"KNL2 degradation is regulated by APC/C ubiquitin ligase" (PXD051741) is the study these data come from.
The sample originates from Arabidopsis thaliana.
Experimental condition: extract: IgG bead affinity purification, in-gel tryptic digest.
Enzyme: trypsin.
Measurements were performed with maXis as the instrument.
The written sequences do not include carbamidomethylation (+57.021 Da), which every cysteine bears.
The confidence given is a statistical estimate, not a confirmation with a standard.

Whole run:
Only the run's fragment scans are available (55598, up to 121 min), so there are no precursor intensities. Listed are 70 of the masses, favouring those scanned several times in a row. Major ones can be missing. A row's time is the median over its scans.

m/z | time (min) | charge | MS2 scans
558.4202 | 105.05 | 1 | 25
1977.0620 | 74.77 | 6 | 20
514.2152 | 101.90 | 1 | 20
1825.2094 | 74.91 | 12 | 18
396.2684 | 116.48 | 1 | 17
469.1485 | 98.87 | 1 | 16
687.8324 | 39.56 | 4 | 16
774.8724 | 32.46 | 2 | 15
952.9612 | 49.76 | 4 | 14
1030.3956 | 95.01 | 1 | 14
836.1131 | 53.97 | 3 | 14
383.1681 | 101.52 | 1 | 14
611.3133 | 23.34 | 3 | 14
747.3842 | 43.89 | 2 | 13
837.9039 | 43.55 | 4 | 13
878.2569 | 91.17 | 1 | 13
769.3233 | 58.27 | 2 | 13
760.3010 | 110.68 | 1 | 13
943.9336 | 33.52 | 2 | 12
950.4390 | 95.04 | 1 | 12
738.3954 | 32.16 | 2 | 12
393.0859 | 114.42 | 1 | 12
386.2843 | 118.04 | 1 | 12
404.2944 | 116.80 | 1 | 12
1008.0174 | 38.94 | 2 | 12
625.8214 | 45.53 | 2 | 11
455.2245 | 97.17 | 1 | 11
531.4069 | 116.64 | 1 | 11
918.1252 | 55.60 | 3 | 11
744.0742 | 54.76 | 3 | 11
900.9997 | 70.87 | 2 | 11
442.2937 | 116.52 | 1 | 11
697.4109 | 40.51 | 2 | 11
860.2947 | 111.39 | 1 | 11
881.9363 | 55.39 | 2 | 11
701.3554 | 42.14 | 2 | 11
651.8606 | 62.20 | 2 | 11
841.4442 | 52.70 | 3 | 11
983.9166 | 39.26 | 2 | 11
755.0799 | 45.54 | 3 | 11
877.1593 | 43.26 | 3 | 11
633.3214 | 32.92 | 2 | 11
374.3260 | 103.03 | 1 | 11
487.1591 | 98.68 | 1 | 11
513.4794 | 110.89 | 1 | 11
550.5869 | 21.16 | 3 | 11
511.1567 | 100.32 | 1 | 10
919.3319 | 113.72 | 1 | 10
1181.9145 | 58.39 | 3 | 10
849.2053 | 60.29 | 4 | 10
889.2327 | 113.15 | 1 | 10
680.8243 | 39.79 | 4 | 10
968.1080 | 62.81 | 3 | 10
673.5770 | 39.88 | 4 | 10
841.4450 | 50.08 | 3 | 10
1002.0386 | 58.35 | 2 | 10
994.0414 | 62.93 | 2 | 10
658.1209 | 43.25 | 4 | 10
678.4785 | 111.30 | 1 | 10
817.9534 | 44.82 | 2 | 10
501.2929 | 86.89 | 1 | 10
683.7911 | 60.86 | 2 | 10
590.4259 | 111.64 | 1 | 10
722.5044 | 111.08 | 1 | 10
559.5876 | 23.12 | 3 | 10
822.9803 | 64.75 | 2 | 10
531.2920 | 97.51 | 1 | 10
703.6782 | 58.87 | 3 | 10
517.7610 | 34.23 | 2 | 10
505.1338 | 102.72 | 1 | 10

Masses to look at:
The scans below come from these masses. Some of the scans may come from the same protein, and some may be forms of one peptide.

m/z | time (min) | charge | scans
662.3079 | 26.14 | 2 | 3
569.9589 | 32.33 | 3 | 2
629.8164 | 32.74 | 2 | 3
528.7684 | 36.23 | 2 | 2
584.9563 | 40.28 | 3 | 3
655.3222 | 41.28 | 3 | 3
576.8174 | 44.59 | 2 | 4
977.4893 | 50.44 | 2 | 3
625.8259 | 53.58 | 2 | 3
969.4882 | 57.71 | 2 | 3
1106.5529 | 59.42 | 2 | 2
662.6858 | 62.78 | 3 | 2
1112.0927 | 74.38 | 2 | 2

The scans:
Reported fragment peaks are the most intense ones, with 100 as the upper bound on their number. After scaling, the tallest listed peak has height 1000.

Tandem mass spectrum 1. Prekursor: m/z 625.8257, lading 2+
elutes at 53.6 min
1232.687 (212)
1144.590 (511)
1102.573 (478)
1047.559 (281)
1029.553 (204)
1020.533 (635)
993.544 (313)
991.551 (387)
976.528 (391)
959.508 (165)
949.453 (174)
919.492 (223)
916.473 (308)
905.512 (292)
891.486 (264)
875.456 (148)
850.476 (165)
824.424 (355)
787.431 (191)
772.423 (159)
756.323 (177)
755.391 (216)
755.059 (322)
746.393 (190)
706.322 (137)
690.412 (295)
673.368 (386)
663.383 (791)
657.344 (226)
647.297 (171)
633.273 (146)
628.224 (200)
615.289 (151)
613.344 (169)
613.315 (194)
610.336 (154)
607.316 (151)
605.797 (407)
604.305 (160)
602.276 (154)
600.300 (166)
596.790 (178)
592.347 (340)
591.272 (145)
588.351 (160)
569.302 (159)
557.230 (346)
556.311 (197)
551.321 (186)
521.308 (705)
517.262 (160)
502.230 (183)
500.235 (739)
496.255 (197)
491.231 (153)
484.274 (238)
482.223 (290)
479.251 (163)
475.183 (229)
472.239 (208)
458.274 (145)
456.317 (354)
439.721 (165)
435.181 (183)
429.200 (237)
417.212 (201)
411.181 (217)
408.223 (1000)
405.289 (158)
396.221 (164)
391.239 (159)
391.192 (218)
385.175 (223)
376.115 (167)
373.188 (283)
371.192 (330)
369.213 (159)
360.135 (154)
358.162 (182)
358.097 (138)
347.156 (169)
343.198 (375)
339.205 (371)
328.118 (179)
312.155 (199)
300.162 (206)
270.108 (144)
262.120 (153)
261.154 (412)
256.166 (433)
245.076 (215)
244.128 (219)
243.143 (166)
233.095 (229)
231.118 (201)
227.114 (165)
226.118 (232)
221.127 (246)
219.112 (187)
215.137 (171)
Assignments: 261.154 [y2]; 408.223 [y3]; 521.308 [y4]; 592.347 [y5]; 663.383 [y6]; 891.486 [y8]; 1020.533 [y9]; 231.118 [b2]; 475.183 [b4]; 243.143 [y2-H2O]; 244.128 [y2-NH3]; 391.192 [y3-NH3]
Leading candidate: VMEDIAAIFNK
Chance of being right: 0.99
Protein: External alternative NAD(P)H-ubiquinone oxidoreductase B4, mitochondrial (NDB4, Q9SKT7)

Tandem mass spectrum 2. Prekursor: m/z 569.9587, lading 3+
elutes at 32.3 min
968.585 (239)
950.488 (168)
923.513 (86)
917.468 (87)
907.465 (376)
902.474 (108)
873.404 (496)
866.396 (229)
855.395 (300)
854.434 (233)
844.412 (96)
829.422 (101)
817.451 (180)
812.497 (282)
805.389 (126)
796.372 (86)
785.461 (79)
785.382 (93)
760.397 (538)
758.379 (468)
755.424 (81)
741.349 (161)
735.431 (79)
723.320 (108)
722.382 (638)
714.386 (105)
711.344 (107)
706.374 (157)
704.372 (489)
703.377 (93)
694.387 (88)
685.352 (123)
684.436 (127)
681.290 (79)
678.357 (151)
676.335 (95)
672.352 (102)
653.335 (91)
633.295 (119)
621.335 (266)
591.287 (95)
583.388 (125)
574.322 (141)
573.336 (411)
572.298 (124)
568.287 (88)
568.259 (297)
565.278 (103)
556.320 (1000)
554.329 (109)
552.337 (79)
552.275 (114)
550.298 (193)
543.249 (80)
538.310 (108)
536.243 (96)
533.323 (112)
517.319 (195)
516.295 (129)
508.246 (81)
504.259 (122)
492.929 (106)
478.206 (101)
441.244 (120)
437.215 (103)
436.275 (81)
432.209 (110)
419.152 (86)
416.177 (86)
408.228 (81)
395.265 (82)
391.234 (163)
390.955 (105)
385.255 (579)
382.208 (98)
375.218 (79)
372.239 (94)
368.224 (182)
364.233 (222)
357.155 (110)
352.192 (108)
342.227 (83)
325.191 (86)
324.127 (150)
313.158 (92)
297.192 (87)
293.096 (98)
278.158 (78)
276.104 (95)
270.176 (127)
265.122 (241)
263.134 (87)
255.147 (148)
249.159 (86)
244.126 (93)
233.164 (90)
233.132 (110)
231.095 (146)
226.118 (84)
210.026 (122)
Assignments: 385.255 [y3]; 556.320 [y5]; 758.379 [y7]; 873.404 [y8]; 741.349 [y14²⁺]; 364.233 [b3]; 550.298 [b5]; 621.335 [b6]; 722.382 [b7]; 950.488 [b9]; 653.335 [y6-H2O]; 855.395 [y8-H2O]; 704.372 [b7-H2O]; 817.451 [b8-H2O]; 694.387 [a7]; 854.434 [p²⁺]; 324.127 [internal-HAD]; 382.208 [internal-GNPI]; 437.215 [internal-LHAD]
Leading candidate: ILHADATLDSDGNPIR
Chance of being right: 0.99
Protein: External alternative NAD(P)H-ubiquinone oxidoreductase B4, mitochondrial (NDB4, Q9SKT7)

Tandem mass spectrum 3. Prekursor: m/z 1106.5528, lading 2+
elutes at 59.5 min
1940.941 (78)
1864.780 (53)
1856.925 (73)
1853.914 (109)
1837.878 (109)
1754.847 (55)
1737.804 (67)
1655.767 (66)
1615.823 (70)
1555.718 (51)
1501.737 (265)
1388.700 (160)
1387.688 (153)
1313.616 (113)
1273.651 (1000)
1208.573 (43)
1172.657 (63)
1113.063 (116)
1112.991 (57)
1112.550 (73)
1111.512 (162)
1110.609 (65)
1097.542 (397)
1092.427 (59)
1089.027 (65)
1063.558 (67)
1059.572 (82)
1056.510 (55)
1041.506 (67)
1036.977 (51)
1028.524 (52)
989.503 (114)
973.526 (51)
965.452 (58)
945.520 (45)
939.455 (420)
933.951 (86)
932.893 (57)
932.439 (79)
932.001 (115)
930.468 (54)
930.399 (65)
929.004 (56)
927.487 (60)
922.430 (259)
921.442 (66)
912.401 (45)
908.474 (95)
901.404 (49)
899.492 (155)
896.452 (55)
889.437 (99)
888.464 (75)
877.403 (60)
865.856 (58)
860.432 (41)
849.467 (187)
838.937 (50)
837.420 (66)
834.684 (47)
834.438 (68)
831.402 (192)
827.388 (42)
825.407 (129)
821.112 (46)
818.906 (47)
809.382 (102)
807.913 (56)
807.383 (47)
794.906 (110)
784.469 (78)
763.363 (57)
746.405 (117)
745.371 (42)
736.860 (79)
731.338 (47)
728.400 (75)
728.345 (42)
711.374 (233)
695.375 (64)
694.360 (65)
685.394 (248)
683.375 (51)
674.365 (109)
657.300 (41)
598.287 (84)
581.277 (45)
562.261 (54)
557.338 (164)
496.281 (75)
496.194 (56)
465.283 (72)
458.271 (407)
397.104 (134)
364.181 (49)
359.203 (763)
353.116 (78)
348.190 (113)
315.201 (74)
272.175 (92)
Assignments: 272.175 [y2]; 359.203 [y3]; 458.271 [y4]; 557.338 [y5]; 685.394 [y6]; 784.469 [y7]; 899.492 [y8]; 1273.651 [y11]; 1387.688 [y12]; 694.360 [y12²⁺]; 1501.737 [y13]; 807.913 [y14²⁺]; 889.437 [y15²⁺]; 989.503 [y17²⁺]; 348.190 [b3]; 598.287 [b5]; 711.374 [b6]; 825.407 [b7]; 939.455 [b8]; 1313.616 [b11]; 1655.767 [b14]; 1754.847 [b15]; 1853.914 [b16]; 1940.941 [b17]; 921.442 [b8-H2O]; 922.430 [b8-NH3]; 1737.804 [b15-NH3]; 683.375 [a6]; 1097.542 [p-H2O²⁺]; 1388.700 [y12 M+1]
Leading candidate: SFLSYLNNPNYDVQVVSPR
Chance of being right: 0.99
Protein: External alternative NAD(P)H-ubiquinone oxidoreductase B4, mitochondrial (NDB4, Q9SKT7)

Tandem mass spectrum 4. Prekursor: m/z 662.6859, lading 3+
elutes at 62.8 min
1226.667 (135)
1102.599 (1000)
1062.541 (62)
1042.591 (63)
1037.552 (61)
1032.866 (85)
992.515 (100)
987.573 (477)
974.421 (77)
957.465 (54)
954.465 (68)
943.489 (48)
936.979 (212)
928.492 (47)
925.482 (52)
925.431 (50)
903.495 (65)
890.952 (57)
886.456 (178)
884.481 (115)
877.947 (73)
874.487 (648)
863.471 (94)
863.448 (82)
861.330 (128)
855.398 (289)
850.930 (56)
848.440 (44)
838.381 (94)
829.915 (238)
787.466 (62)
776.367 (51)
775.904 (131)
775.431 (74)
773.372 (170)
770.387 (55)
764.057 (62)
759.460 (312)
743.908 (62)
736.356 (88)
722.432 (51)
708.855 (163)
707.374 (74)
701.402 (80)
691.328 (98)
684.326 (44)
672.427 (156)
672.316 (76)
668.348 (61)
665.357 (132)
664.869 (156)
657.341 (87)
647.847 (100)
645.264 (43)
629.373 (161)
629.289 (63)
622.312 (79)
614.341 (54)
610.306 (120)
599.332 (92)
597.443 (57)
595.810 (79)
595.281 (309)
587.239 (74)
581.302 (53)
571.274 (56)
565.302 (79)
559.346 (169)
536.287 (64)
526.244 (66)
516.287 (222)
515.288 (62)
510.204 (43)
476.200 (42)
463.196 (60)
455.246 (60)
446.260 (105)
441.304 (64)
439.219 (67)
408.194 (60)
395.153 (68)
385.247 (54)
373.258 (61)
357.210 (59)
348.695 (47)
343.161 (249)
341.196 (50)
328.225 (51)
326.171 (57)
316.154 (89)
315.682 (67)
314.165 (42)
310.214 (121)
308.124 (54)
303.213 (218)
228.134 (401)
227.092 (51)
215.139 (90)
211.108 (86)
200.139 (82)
Assignments: 303.213 [y2]; 565.302 [y4]; 708.855 [y12²⁺]; 773.372 [y13²⁺]; 829.915 [y14²⁺]; 886.456 [y15²⁺]; 936.979 [y16²⁺]; 215.139 [b2]; 328.225 [b3]; 441.304 [b4]; 877.947 [y15-NH3²⁺]; 310.214 [b3-H2O]; 775.904 [b14-H2O²⁺]
Leading candidate: ITLLEAGDHILNMFDKR
Chance of being right: 0.90
Protein: External alternative NAD(P)H-ubiquinone oxidoreductase B4, mitochondrial (NDB4, Q9SKT7)

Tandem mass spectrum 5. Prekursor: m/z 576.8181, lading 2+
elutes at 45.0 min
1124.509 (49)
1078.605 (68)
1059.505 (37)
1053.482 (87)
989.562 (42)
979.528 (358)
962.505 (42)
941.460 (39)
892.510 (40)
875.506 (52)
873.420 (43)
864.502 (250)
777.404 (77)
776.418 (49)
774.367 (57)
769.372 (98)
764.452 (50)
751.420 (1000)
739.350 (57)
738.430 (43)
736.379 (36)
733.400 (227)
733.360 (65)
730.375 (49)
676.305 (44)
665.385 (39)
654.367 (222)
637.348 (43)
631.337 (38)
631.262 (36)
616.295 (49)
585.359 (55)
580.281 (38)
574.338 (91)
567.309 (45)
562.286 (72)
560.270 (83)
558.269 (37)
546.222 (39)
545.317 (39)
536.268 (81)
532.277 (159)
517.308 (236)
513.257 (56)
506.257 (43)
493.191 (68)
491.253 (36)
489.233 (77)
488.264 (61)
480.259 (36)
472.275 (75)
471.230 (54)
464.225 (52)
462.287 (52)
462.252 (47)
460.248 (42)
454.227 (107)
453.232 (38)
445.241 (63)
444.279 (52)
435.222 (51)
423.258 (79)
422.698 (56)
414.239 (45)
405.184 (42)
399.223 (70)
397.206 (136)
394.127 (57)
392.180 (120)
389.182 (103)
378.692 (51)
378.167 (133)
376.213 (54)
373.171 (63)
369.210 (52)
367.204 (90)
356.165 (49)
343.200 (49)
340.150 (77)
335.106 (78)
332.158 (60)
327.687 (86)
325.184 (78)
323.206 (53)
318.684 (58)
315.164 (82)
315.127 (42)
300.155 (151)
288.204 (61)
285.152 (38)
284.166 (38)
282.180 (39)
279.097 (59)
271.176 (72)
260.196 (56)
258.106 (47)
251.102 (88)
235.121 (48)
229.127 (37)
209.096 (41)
Assignments: 260.196 [y2]; 423.258 [y3]; 665.385 [y5]; 764.452 [y6]; 892.510 [y7]; 989.562 [y8]; 389.182 [b3]; 730.375 [b6]
Leading candidate: YPQVELYLK
Chance of being right: 0.90
Protein: External alternative NAD(P)H-ubiquinone oxidoreductase B4, mitochondrial (NDB4, Q9SKT7) (or a close relative)

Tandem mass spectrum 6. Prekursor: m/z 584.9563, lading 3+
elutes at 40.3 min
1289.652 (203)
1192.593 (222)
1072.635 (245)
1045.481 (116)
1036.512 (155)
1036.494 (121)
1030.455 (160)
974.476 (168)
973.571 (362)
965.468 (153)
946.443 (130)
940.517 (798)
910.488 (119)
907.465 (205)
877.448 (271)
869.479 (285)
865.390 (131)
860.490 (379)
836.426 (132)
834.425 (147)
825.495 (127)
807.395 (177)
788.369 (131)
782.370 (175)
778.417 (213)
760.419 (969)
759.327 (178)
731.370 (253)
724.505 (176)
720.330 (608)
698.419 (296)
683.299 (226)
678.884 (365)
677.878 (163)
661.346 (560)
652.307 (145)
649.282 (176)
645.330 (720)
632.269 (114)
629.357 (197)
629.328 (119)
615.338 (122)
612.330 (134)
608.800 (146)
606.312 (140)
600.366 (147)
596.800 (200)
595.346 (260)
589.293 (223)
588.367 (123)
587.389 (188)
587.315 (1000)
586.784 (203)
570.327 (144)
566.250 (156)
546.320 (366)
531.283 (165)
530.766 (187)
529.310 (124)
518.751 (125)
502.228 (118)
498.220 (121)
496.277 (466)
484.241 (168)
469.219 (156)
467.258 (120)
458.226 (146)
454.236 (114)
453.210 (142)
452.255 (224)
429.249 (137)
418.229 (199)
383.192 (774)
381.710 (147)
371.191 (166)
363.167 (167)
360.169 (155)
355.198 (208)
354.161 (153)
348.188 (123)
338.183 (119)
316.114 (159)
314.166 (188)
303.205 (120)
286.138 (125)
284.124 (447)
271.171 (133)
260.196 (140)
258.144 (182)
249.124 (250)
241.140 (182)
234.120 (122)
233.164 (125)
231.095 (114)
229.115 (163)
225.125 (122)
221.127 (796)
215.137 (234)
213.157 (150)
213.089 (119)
Assignments: 260.196 [y2]; 570.327 [y4]; 778.417 [y6]; 907.465 [y7]; 454.236 [y7²⁺]; 1036.512 [y8]; 518.751 [y8²⁺]; 1192.593 [y10]; 596.800 [y10²⁺]; 1289.652 [y11]; 645.330 [y11²⁺]; 249.124 [b2]; 363.167 [b3]; 221.127 [a2]
Leading candidate: TFNTPGVEEHAYFLK
Chance of being right: 0.99
Protein: External alternative NAD(P)H-ubiquinone oxidoreductase B4, mitochondrial (NDB4, Q9SKT7)

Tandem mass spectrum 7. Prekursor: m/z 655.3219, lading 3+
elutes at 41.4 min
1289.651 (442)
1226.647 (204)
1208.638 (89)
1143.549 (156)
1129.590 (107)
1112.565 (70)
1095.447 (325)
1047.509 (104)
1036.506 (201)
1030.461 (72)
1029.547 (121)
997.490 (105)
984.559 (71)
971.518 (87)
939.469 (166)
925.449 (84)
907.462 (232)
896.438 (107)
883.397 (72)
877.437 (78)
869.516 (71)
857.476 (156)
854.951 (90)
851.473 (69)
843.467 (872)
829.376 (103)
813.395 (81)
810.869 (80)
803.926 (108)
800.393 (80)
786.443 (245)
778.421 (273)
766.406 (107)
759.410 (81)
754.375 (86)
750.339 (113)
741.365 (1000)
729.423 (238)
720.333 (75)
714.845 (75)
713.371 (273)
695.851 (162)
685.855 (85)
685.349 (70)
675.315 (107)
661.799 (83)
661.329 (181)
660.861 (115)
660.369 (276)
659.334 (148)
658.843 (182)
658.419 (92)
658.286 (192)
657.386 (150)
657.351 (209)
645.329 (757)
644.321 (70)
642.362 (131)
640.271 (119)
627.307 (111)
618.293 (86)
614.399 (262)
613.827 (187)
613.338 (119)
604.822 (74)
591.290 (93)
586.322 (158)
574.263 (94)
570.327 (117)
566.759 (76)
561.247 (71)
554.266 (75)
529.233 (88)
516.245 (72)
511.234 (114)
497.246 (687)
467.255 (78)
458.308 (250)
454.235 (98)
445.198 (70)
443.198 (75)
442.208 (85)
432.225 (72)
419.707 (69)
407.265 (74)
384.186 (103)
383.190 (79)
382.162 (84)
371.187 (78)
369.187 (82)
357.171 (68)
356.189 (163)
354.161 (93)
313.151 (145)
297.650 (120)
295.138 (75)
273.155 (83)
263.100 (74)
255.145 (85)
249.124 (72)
Compared with scan 6, this peptide measures about 211.10 Da heavier. The peaks in common include that scan's y4, y6, y7, y7²⁺, y8, y11 and y11²⁺. Moved by the same mass: scan 6's b3 to 574.263 (b5 here).
Assignments: 407.265 [y3]; 570.327 [y4]; 778.421 [y6]; 907.462 [y7]; 454.235 [y7²⁺]; 1036.506 [y8]; 1289.651 [y11]; 645.329 [y11²⁺]; 695.851 [y12²⁺]; 313.151 [b3]; 574.263 [b5]; 675.315 [b6]; 829.376 [b8]; 925.449 [y16-NH3²⁺]; 295.138 [b3-H2O]; 442.208 [b4-H2O]; 443.198 [b4-NH3]; 658.286 [b6-NH3]; 383.190 [internal-PGVE]
Leading candidate: PNTFNTPGVEEHAYFLK
Chance of being right: 0.99
Protein: External alternative NAD(P)H-ubiquinone oxidoreductase B4, mitochondrial (NDB4, Q9SKT7)

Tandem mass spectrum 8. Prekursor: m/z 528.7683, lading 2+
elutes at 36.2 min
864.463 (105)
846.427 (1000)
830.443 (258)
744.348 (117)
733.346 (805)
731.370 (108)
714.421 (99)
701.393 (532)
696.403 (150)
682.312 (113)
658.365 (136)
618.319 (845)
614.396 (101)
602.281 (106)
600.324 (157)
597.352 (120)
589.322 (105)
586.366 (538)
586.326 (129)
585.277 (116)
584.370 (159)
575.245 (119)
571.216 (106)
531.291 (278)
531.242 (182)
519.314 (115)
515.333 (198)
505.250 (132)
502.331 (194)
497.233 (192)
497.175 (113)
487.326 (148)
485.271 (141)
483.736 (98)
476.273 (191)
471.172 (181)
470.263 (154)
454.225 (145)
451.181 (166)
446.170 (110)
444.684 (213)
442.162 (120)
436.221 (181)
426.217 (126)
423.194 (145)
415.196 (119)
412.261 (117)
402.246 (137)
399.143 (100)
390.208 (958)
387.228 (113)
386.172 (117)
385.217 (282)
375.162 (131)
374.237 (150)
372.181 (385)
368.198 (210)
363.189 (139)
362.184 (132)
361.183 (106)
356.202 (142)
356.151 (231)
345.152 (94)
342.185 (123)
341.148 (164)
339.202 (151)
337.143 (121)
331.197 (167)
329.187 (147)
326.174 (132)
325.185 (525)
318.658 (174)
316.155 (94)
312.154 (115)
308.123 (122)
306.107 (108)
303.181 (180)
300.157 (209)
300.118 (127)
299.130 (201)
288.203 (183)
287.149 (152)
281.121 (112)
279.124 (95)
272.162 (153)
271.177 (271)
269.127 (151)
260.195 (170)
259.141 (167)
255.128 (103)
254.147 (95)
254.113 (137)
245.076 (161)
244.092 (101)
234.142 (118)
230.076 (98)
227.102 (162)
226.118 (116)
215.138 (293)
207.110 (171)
Assignments: 288.203 [y2]; 402.246 [y3]; 515.333 [y4]; 586.366 [y5]; 701.393 [y6]; 830.443 [y7]; 227.102 [b2]; 471.172 [b4]; 271.177 [y2-NH3]; 385.217 [y3-NH3]
Leading candidate: (+26.02)-EAEDALNIR
Chance of being right: 0.90
Protein: External alternative NAD(P)H-ubiquinone oxidoreductase B4, mitochondrial (NDB4, Q9SKT7)

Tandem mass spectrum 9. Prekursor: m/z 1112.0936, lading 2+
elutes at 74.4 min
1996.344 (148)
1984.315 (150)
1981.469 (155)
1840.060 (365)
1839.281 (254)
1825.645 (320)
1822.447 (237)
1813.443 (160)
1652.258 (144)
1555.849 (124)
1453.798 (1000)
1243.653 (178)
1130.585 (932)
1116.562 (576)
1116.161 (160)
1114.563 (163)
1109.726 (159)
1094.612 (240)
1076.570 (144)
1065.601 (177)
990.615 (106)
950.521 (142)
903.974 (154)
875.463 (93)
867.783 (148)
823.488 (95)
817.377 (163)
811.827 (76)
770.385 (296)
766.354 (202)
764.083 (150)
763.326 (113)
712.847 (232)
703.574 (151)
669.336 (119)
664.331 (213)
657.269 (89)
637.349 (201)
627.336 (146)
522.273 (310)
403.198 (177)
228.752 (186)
Assignments: 1130.585 [y11]; 1243.653 [y12]; 1453.798 [y14]; 522.273 [b4]; 669.336 [b5]; 770.385 [b6]; 1076.570 [b9-NH3]
Leading candidate: NFFLFTPLLPSVTNGTVEAR
Chance of being right: 0.90
Protein: External alternative NAD(P)H-ubiquinone oxidoreductase B4, mitochondrial (NDB4, Q9SKT7)

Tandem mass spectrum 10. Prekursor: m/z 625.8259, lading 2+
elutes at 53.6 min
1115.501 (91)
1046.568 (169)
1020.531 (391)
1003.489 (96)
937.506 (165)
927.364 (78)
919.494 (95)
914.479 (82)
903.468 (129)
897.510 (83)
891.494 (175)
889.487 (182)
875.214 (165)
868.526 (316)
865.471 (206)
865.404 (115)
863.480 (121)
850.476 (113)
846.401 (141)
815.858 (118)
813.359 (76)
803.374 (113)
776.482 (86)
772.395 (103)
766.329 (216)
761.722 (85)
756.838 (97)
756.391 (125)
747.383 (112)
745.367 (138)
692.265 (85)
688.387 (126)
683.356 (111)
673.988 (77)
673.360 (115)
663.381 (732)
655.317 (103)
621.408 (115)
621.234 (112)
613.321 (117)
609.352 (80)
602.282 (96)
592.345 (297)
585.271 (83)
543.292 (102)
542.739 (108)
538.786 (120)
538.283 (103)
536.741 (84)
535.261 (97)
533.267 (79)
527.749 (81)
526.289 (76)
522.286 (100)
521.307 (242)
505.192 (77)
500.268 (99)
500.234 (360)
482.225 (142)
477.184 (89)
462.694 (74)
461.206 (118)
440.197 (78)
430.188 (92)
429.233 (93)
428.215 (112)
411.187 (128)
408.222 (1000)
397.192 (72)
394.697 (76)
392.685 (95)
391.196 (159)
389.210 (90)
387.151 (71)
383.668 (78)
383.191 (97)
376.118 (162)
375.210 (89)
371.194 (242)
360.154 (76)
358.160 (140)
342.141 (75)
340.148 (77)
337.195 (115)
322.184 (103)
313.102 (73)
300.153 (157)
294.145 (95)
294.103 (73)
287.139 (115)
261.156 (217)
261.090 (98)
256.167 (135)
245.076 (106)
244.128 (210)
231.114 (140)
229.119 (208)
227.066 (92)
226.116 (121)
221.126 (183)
The same precursor as scan 1 and at about the same time. The peaks in common include that scan's b2, y2, y3, y4, y5, y6, y8 and y9.
Assignments: 261.156 [y2]; 408.222 [y3]; 521.307 [y4]; 592.345 [y5]; 663.381 [y6]; 891.494 [y8]; 1020.531 [y9]; 231.114 [b2]; 360.154 [b3]; 244.128 [y2-NH3]; 391.196 [y3-NH3]; 256.167 [internal-IAA]; 300.153 [internal-DIA]; 340.148 [internal-EDI-H2O]; 358.160 [internal-EDI]; 371.194 [internal-DIAA]; 376.118 [internal-MED]
Leading candidate: VMEDIAAIFNK
Chance of being right: 0.99
Protein: External alternative NAD(P)H-ubiquinone oxidoreductase B4, mitochondrial (NDB4, Q9SKT7)

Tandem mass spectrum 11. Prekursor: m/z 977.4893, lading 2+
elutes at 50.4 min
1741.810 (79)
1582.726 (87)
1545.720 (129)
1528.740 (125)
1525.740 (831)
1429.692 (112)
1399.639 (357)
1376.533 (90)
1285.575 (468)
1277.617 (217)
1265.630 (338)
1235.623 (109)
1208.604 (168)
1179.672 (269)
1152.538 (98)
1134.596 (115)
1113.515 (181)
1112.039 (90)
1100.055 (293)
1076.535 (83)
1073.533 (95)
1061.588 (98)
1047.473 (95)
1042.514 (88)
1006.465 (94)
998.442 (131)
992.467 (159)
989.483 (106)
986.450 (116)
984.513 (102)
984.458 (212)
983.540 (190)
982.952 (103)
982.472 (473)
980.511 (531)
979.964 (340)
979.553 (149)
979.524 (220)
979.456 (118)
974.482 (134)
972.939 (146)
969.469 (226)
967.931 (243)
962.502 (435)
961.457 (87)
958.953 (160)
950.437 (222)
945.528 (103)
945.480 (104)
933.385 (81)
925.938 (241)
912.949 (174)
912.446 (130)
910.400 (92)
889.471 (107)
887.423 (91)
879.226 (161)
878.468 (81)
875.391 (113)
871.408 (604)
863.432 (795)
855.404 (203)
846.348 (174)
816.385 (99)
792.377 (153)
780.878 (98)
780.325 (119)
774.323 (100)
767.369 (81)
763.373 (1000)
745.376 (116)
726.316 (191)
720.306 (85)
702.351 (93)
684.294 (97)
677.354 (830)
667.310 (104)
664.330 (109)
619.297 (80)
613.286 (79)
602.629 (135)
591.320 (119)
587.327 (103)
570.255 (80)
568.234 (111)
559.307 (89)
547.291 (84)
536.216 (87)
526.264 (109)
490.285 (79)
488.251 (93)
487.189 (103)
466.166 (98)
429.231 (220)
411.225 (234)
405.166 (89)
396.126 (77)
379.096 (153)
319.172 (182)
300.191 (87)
Assignments: 319.172 [y3]; 677.354 [y7]; 863.432 [y8]; 962.502 [y9]; 1208.604 [y11]; 1265.630 [y12]; 1525.740 [y14]; 763.373 [y14²⁺]; 1741.810 [y16]; 871.408 [y16²⁺]; 300.191 [b3]; 429.231 [b4]; 992.467 [b9]; 1277.617 [b11]; 945.480 [y9-NH3]; 411.225 [b4-H2O]; 875.391 [b8-H2O]; 1073.533 [b10-H2O]
Leading candidate: IVSEPYGM(+15.99)VVWSTGIGSR
Chance of being right: 0.99
Protein: External alternative NAD(P)H-ubiquinone oxidoreductase B4, mitochondrial (NDB4, Q9SKT7)

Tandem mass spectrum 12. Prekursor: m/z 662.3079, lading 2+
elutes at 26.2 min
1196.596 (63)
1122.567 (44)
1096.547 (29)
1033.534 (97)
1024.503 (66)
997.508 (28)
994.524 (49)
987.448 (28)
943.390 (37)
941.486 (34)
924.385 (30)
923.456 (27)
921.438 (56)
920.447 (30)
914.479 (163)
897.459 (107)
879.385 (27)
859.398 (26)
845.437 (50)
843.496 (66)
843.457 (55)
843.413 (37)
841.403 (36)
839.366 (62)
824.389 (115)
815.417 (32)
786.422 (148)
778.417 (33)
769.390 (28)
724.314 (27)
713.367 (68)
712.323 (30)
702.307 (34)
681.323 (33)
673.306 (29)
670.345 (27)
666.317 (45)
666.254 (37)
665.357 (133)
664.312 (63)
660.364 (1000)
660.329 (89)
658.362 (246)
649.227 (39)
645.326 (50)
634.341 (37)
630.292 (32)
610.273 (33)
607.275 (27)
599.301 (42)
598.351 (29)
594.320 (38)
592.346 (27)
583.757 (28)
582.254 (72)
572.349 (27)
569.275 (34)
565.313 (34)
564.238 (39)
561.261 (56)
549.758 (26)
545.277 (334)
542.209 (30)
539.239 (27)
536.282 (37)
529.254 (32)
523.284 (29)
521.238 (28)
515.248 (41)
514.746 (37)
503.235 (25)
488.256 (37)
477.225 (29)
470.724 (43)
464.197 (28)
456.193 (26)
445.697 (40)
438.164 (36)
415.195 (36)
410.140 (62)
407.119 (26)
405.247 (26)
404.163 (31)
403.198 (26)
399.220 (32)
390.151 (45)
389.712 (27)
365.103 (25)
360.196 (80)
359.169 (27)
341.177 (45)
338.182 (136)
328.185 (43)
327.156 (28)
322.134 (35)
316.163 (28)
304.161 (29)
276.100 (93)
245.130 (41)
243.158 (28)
Assignments: 360.196 [y3]; 488.256 [y4]; 545.277 [y5]; 658.362 [y6]; 786.422 [y7]; 914.479 [y8]; 410.140 [b3]; 666.254 [b5]; 769.390 [y7-NH3]; 897.459 [y8-NH3]; 649.227 [b5-NH3]; 404.163 [internal-M(+15.99)QQ]
Leading candidate: DFM(+15.99)QQIGQGQR
Chance of being right: 0.99
Protein: External alternative NAD(P)H-ubiquinone oxidoreductase B4, mitochondrial (NDB4, Q9SKT7)

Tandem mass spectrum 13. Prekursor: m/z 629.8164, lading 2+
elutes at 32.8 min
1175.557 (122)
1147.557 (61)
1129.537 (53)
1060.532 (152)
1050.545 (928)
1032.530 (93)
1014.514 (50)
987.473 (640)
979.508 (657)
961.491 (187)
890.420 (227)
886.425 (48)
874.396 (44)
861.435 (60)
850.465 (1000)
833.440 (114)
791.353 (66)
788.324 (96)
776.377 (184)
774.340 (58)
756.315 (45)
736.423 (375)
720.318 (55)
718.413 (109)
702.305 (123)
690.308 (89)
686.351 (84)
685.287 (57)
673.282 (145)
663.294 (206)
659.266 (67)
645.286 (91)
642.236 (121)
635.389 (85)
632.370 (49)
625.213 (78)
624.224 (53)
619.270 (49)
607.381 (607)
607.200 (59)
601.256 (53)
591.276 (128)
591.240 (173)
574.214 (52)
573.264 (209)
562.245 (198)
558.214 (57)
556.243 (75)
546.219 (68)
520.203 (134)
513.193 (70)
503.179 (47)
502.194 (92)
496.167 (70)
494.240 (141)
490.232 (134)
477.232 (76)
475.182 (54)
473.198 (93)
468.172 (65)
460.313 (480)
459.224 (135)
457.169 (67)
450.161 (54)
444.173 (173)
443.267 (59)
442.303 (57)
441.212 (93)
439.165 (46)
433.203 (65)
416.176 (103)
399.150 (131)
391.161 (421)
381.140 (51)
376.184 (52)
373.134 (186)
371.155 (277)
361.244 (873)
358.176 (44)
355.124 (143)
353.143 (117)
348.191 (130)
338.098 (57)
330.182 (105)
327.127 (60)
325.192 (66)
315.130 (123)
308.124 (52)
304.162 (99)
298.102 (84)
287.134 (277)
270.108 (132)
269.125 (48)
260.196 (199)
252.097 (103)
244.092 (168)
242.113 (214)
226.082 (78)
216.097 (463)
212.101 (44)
Assignments: 304.162 [y2]; 433.203 [y3]; 562.245 [y4]; 663.294 [y5]; 776.377 [y6]; 890.420 [y7]; 987.473 [y8]; 494.240 [y8²⁺]; 287.134 [y2-NH3]; 416.176 [y3-NH3]; 645.286 [y5-H2O]
Leading candidate: ASLPNLTEEER
Chance of being right: 0.90
Protein: External alternative NAD(P)H-ubiquinone oxidoreductase B4, mitochondrial (NDB4, Q9SKT7)

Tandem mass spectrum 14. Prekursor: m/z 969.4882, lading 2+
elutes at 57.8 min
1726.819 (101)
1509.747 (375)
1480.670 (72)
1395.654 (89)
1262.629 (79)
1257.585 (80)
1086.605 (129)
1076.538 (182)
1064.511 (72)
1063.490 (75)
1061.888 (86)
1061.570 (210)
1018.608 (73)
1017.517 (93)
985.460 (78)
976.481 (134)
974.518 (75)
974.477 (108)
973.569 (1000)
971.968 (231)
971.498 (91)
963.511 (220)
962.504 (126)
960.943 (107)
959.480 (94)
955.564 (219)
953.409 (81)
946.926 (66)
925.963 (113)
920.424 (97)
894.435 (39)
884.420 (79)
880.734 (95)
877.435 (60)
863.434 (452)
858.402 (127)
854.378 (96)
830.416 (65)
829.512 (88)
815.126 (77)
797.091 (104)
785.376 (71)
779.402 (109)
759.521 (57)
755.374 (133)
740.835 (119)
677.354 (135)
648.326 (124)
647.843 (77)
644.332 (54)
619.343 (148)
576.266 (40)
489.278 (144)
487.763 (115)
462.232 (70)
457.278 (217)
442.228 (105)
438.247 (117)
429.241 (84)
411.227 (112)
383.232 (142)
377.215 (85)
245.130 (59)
Against scan 11, this peptide measures about 16.00 Da lighter. The peaks in common include that scan's y7, y8 and y9. Moved by the same mass, divided by the ion's charge: scan 11's b9 to 976.481, y14 to 1509.747, y14²⁺ to 755.374.
Assignments: 489.278 [y5]; 677.354 [y7]; 863.434 [y8]; 962.504 [y9]; 1061.570 [y10]; 1509.747 [y14]; 755.374 [y14²⁺]; 976.481 [b9]; 1395.654 [y13-NH3]; 411.227 [b4-H2O]
Leading candidate: IVSEPYGMVVWSTGIGSR
Chance of being right: 0.90
Protein: External alternative NAD(P)H-ubiquinone oxidoreductase B4, mitochondrial (NDB4, Q9SKT7)

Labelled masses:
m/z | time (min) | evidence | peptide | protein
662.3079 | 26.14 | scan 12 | DFM(+15.99)QQIGQGQR | NDB4
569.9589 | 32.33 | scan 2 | ILHADATLDSDGNPIR | NDB4
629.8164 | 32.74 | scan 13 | ASLPNLTEEER | NDB4
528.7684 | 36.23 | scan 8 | (+26.02)-EAEDALNIR | NDB4
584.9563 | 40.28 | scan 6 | TFNTPGVEEHAYFLK | NDB4
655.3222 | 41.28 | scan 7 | PNTFNTPGVEEHAYFLK | NDB4
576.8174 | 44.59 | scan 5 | YPQVELYLK | NDB4 (or a close relative)
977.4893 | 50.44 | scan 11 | IVSEPYGM(+15.99)VVWSTGIGSR | NDB4
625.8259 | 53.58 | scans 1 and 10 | VMEDIAAIFNK | NDB4
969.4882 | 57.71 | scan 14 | IVSEPYGMVVWSTGIGSR | NDB4
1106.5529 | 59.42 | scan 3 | SFLSYLNNPNYDVQVVSPR | NDB4
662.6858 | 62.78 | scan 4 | ITLLEAGDHILNMFDKR | NDB4
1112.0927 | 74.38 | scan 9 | NFFLFTPLLPSVTNGTVEAR | NDB4

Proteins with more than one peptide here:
- Scans 1, 2, 3, 4, 5, 6, 7, 8, 9, 10, 11, 12, 13 and 14: 12 peptides of External alternative NAD(P)H-ubiquinone oxidoreductase B4, mitochondrial (NDB4, Q9SKT7). These scans cover residues 47-62, 77-115, 178-203, 213-223, 266-282, 322-339, 344-354, 385-395 and 420-428 of its 582 residues. 1 of the peptides could also come from a close relative.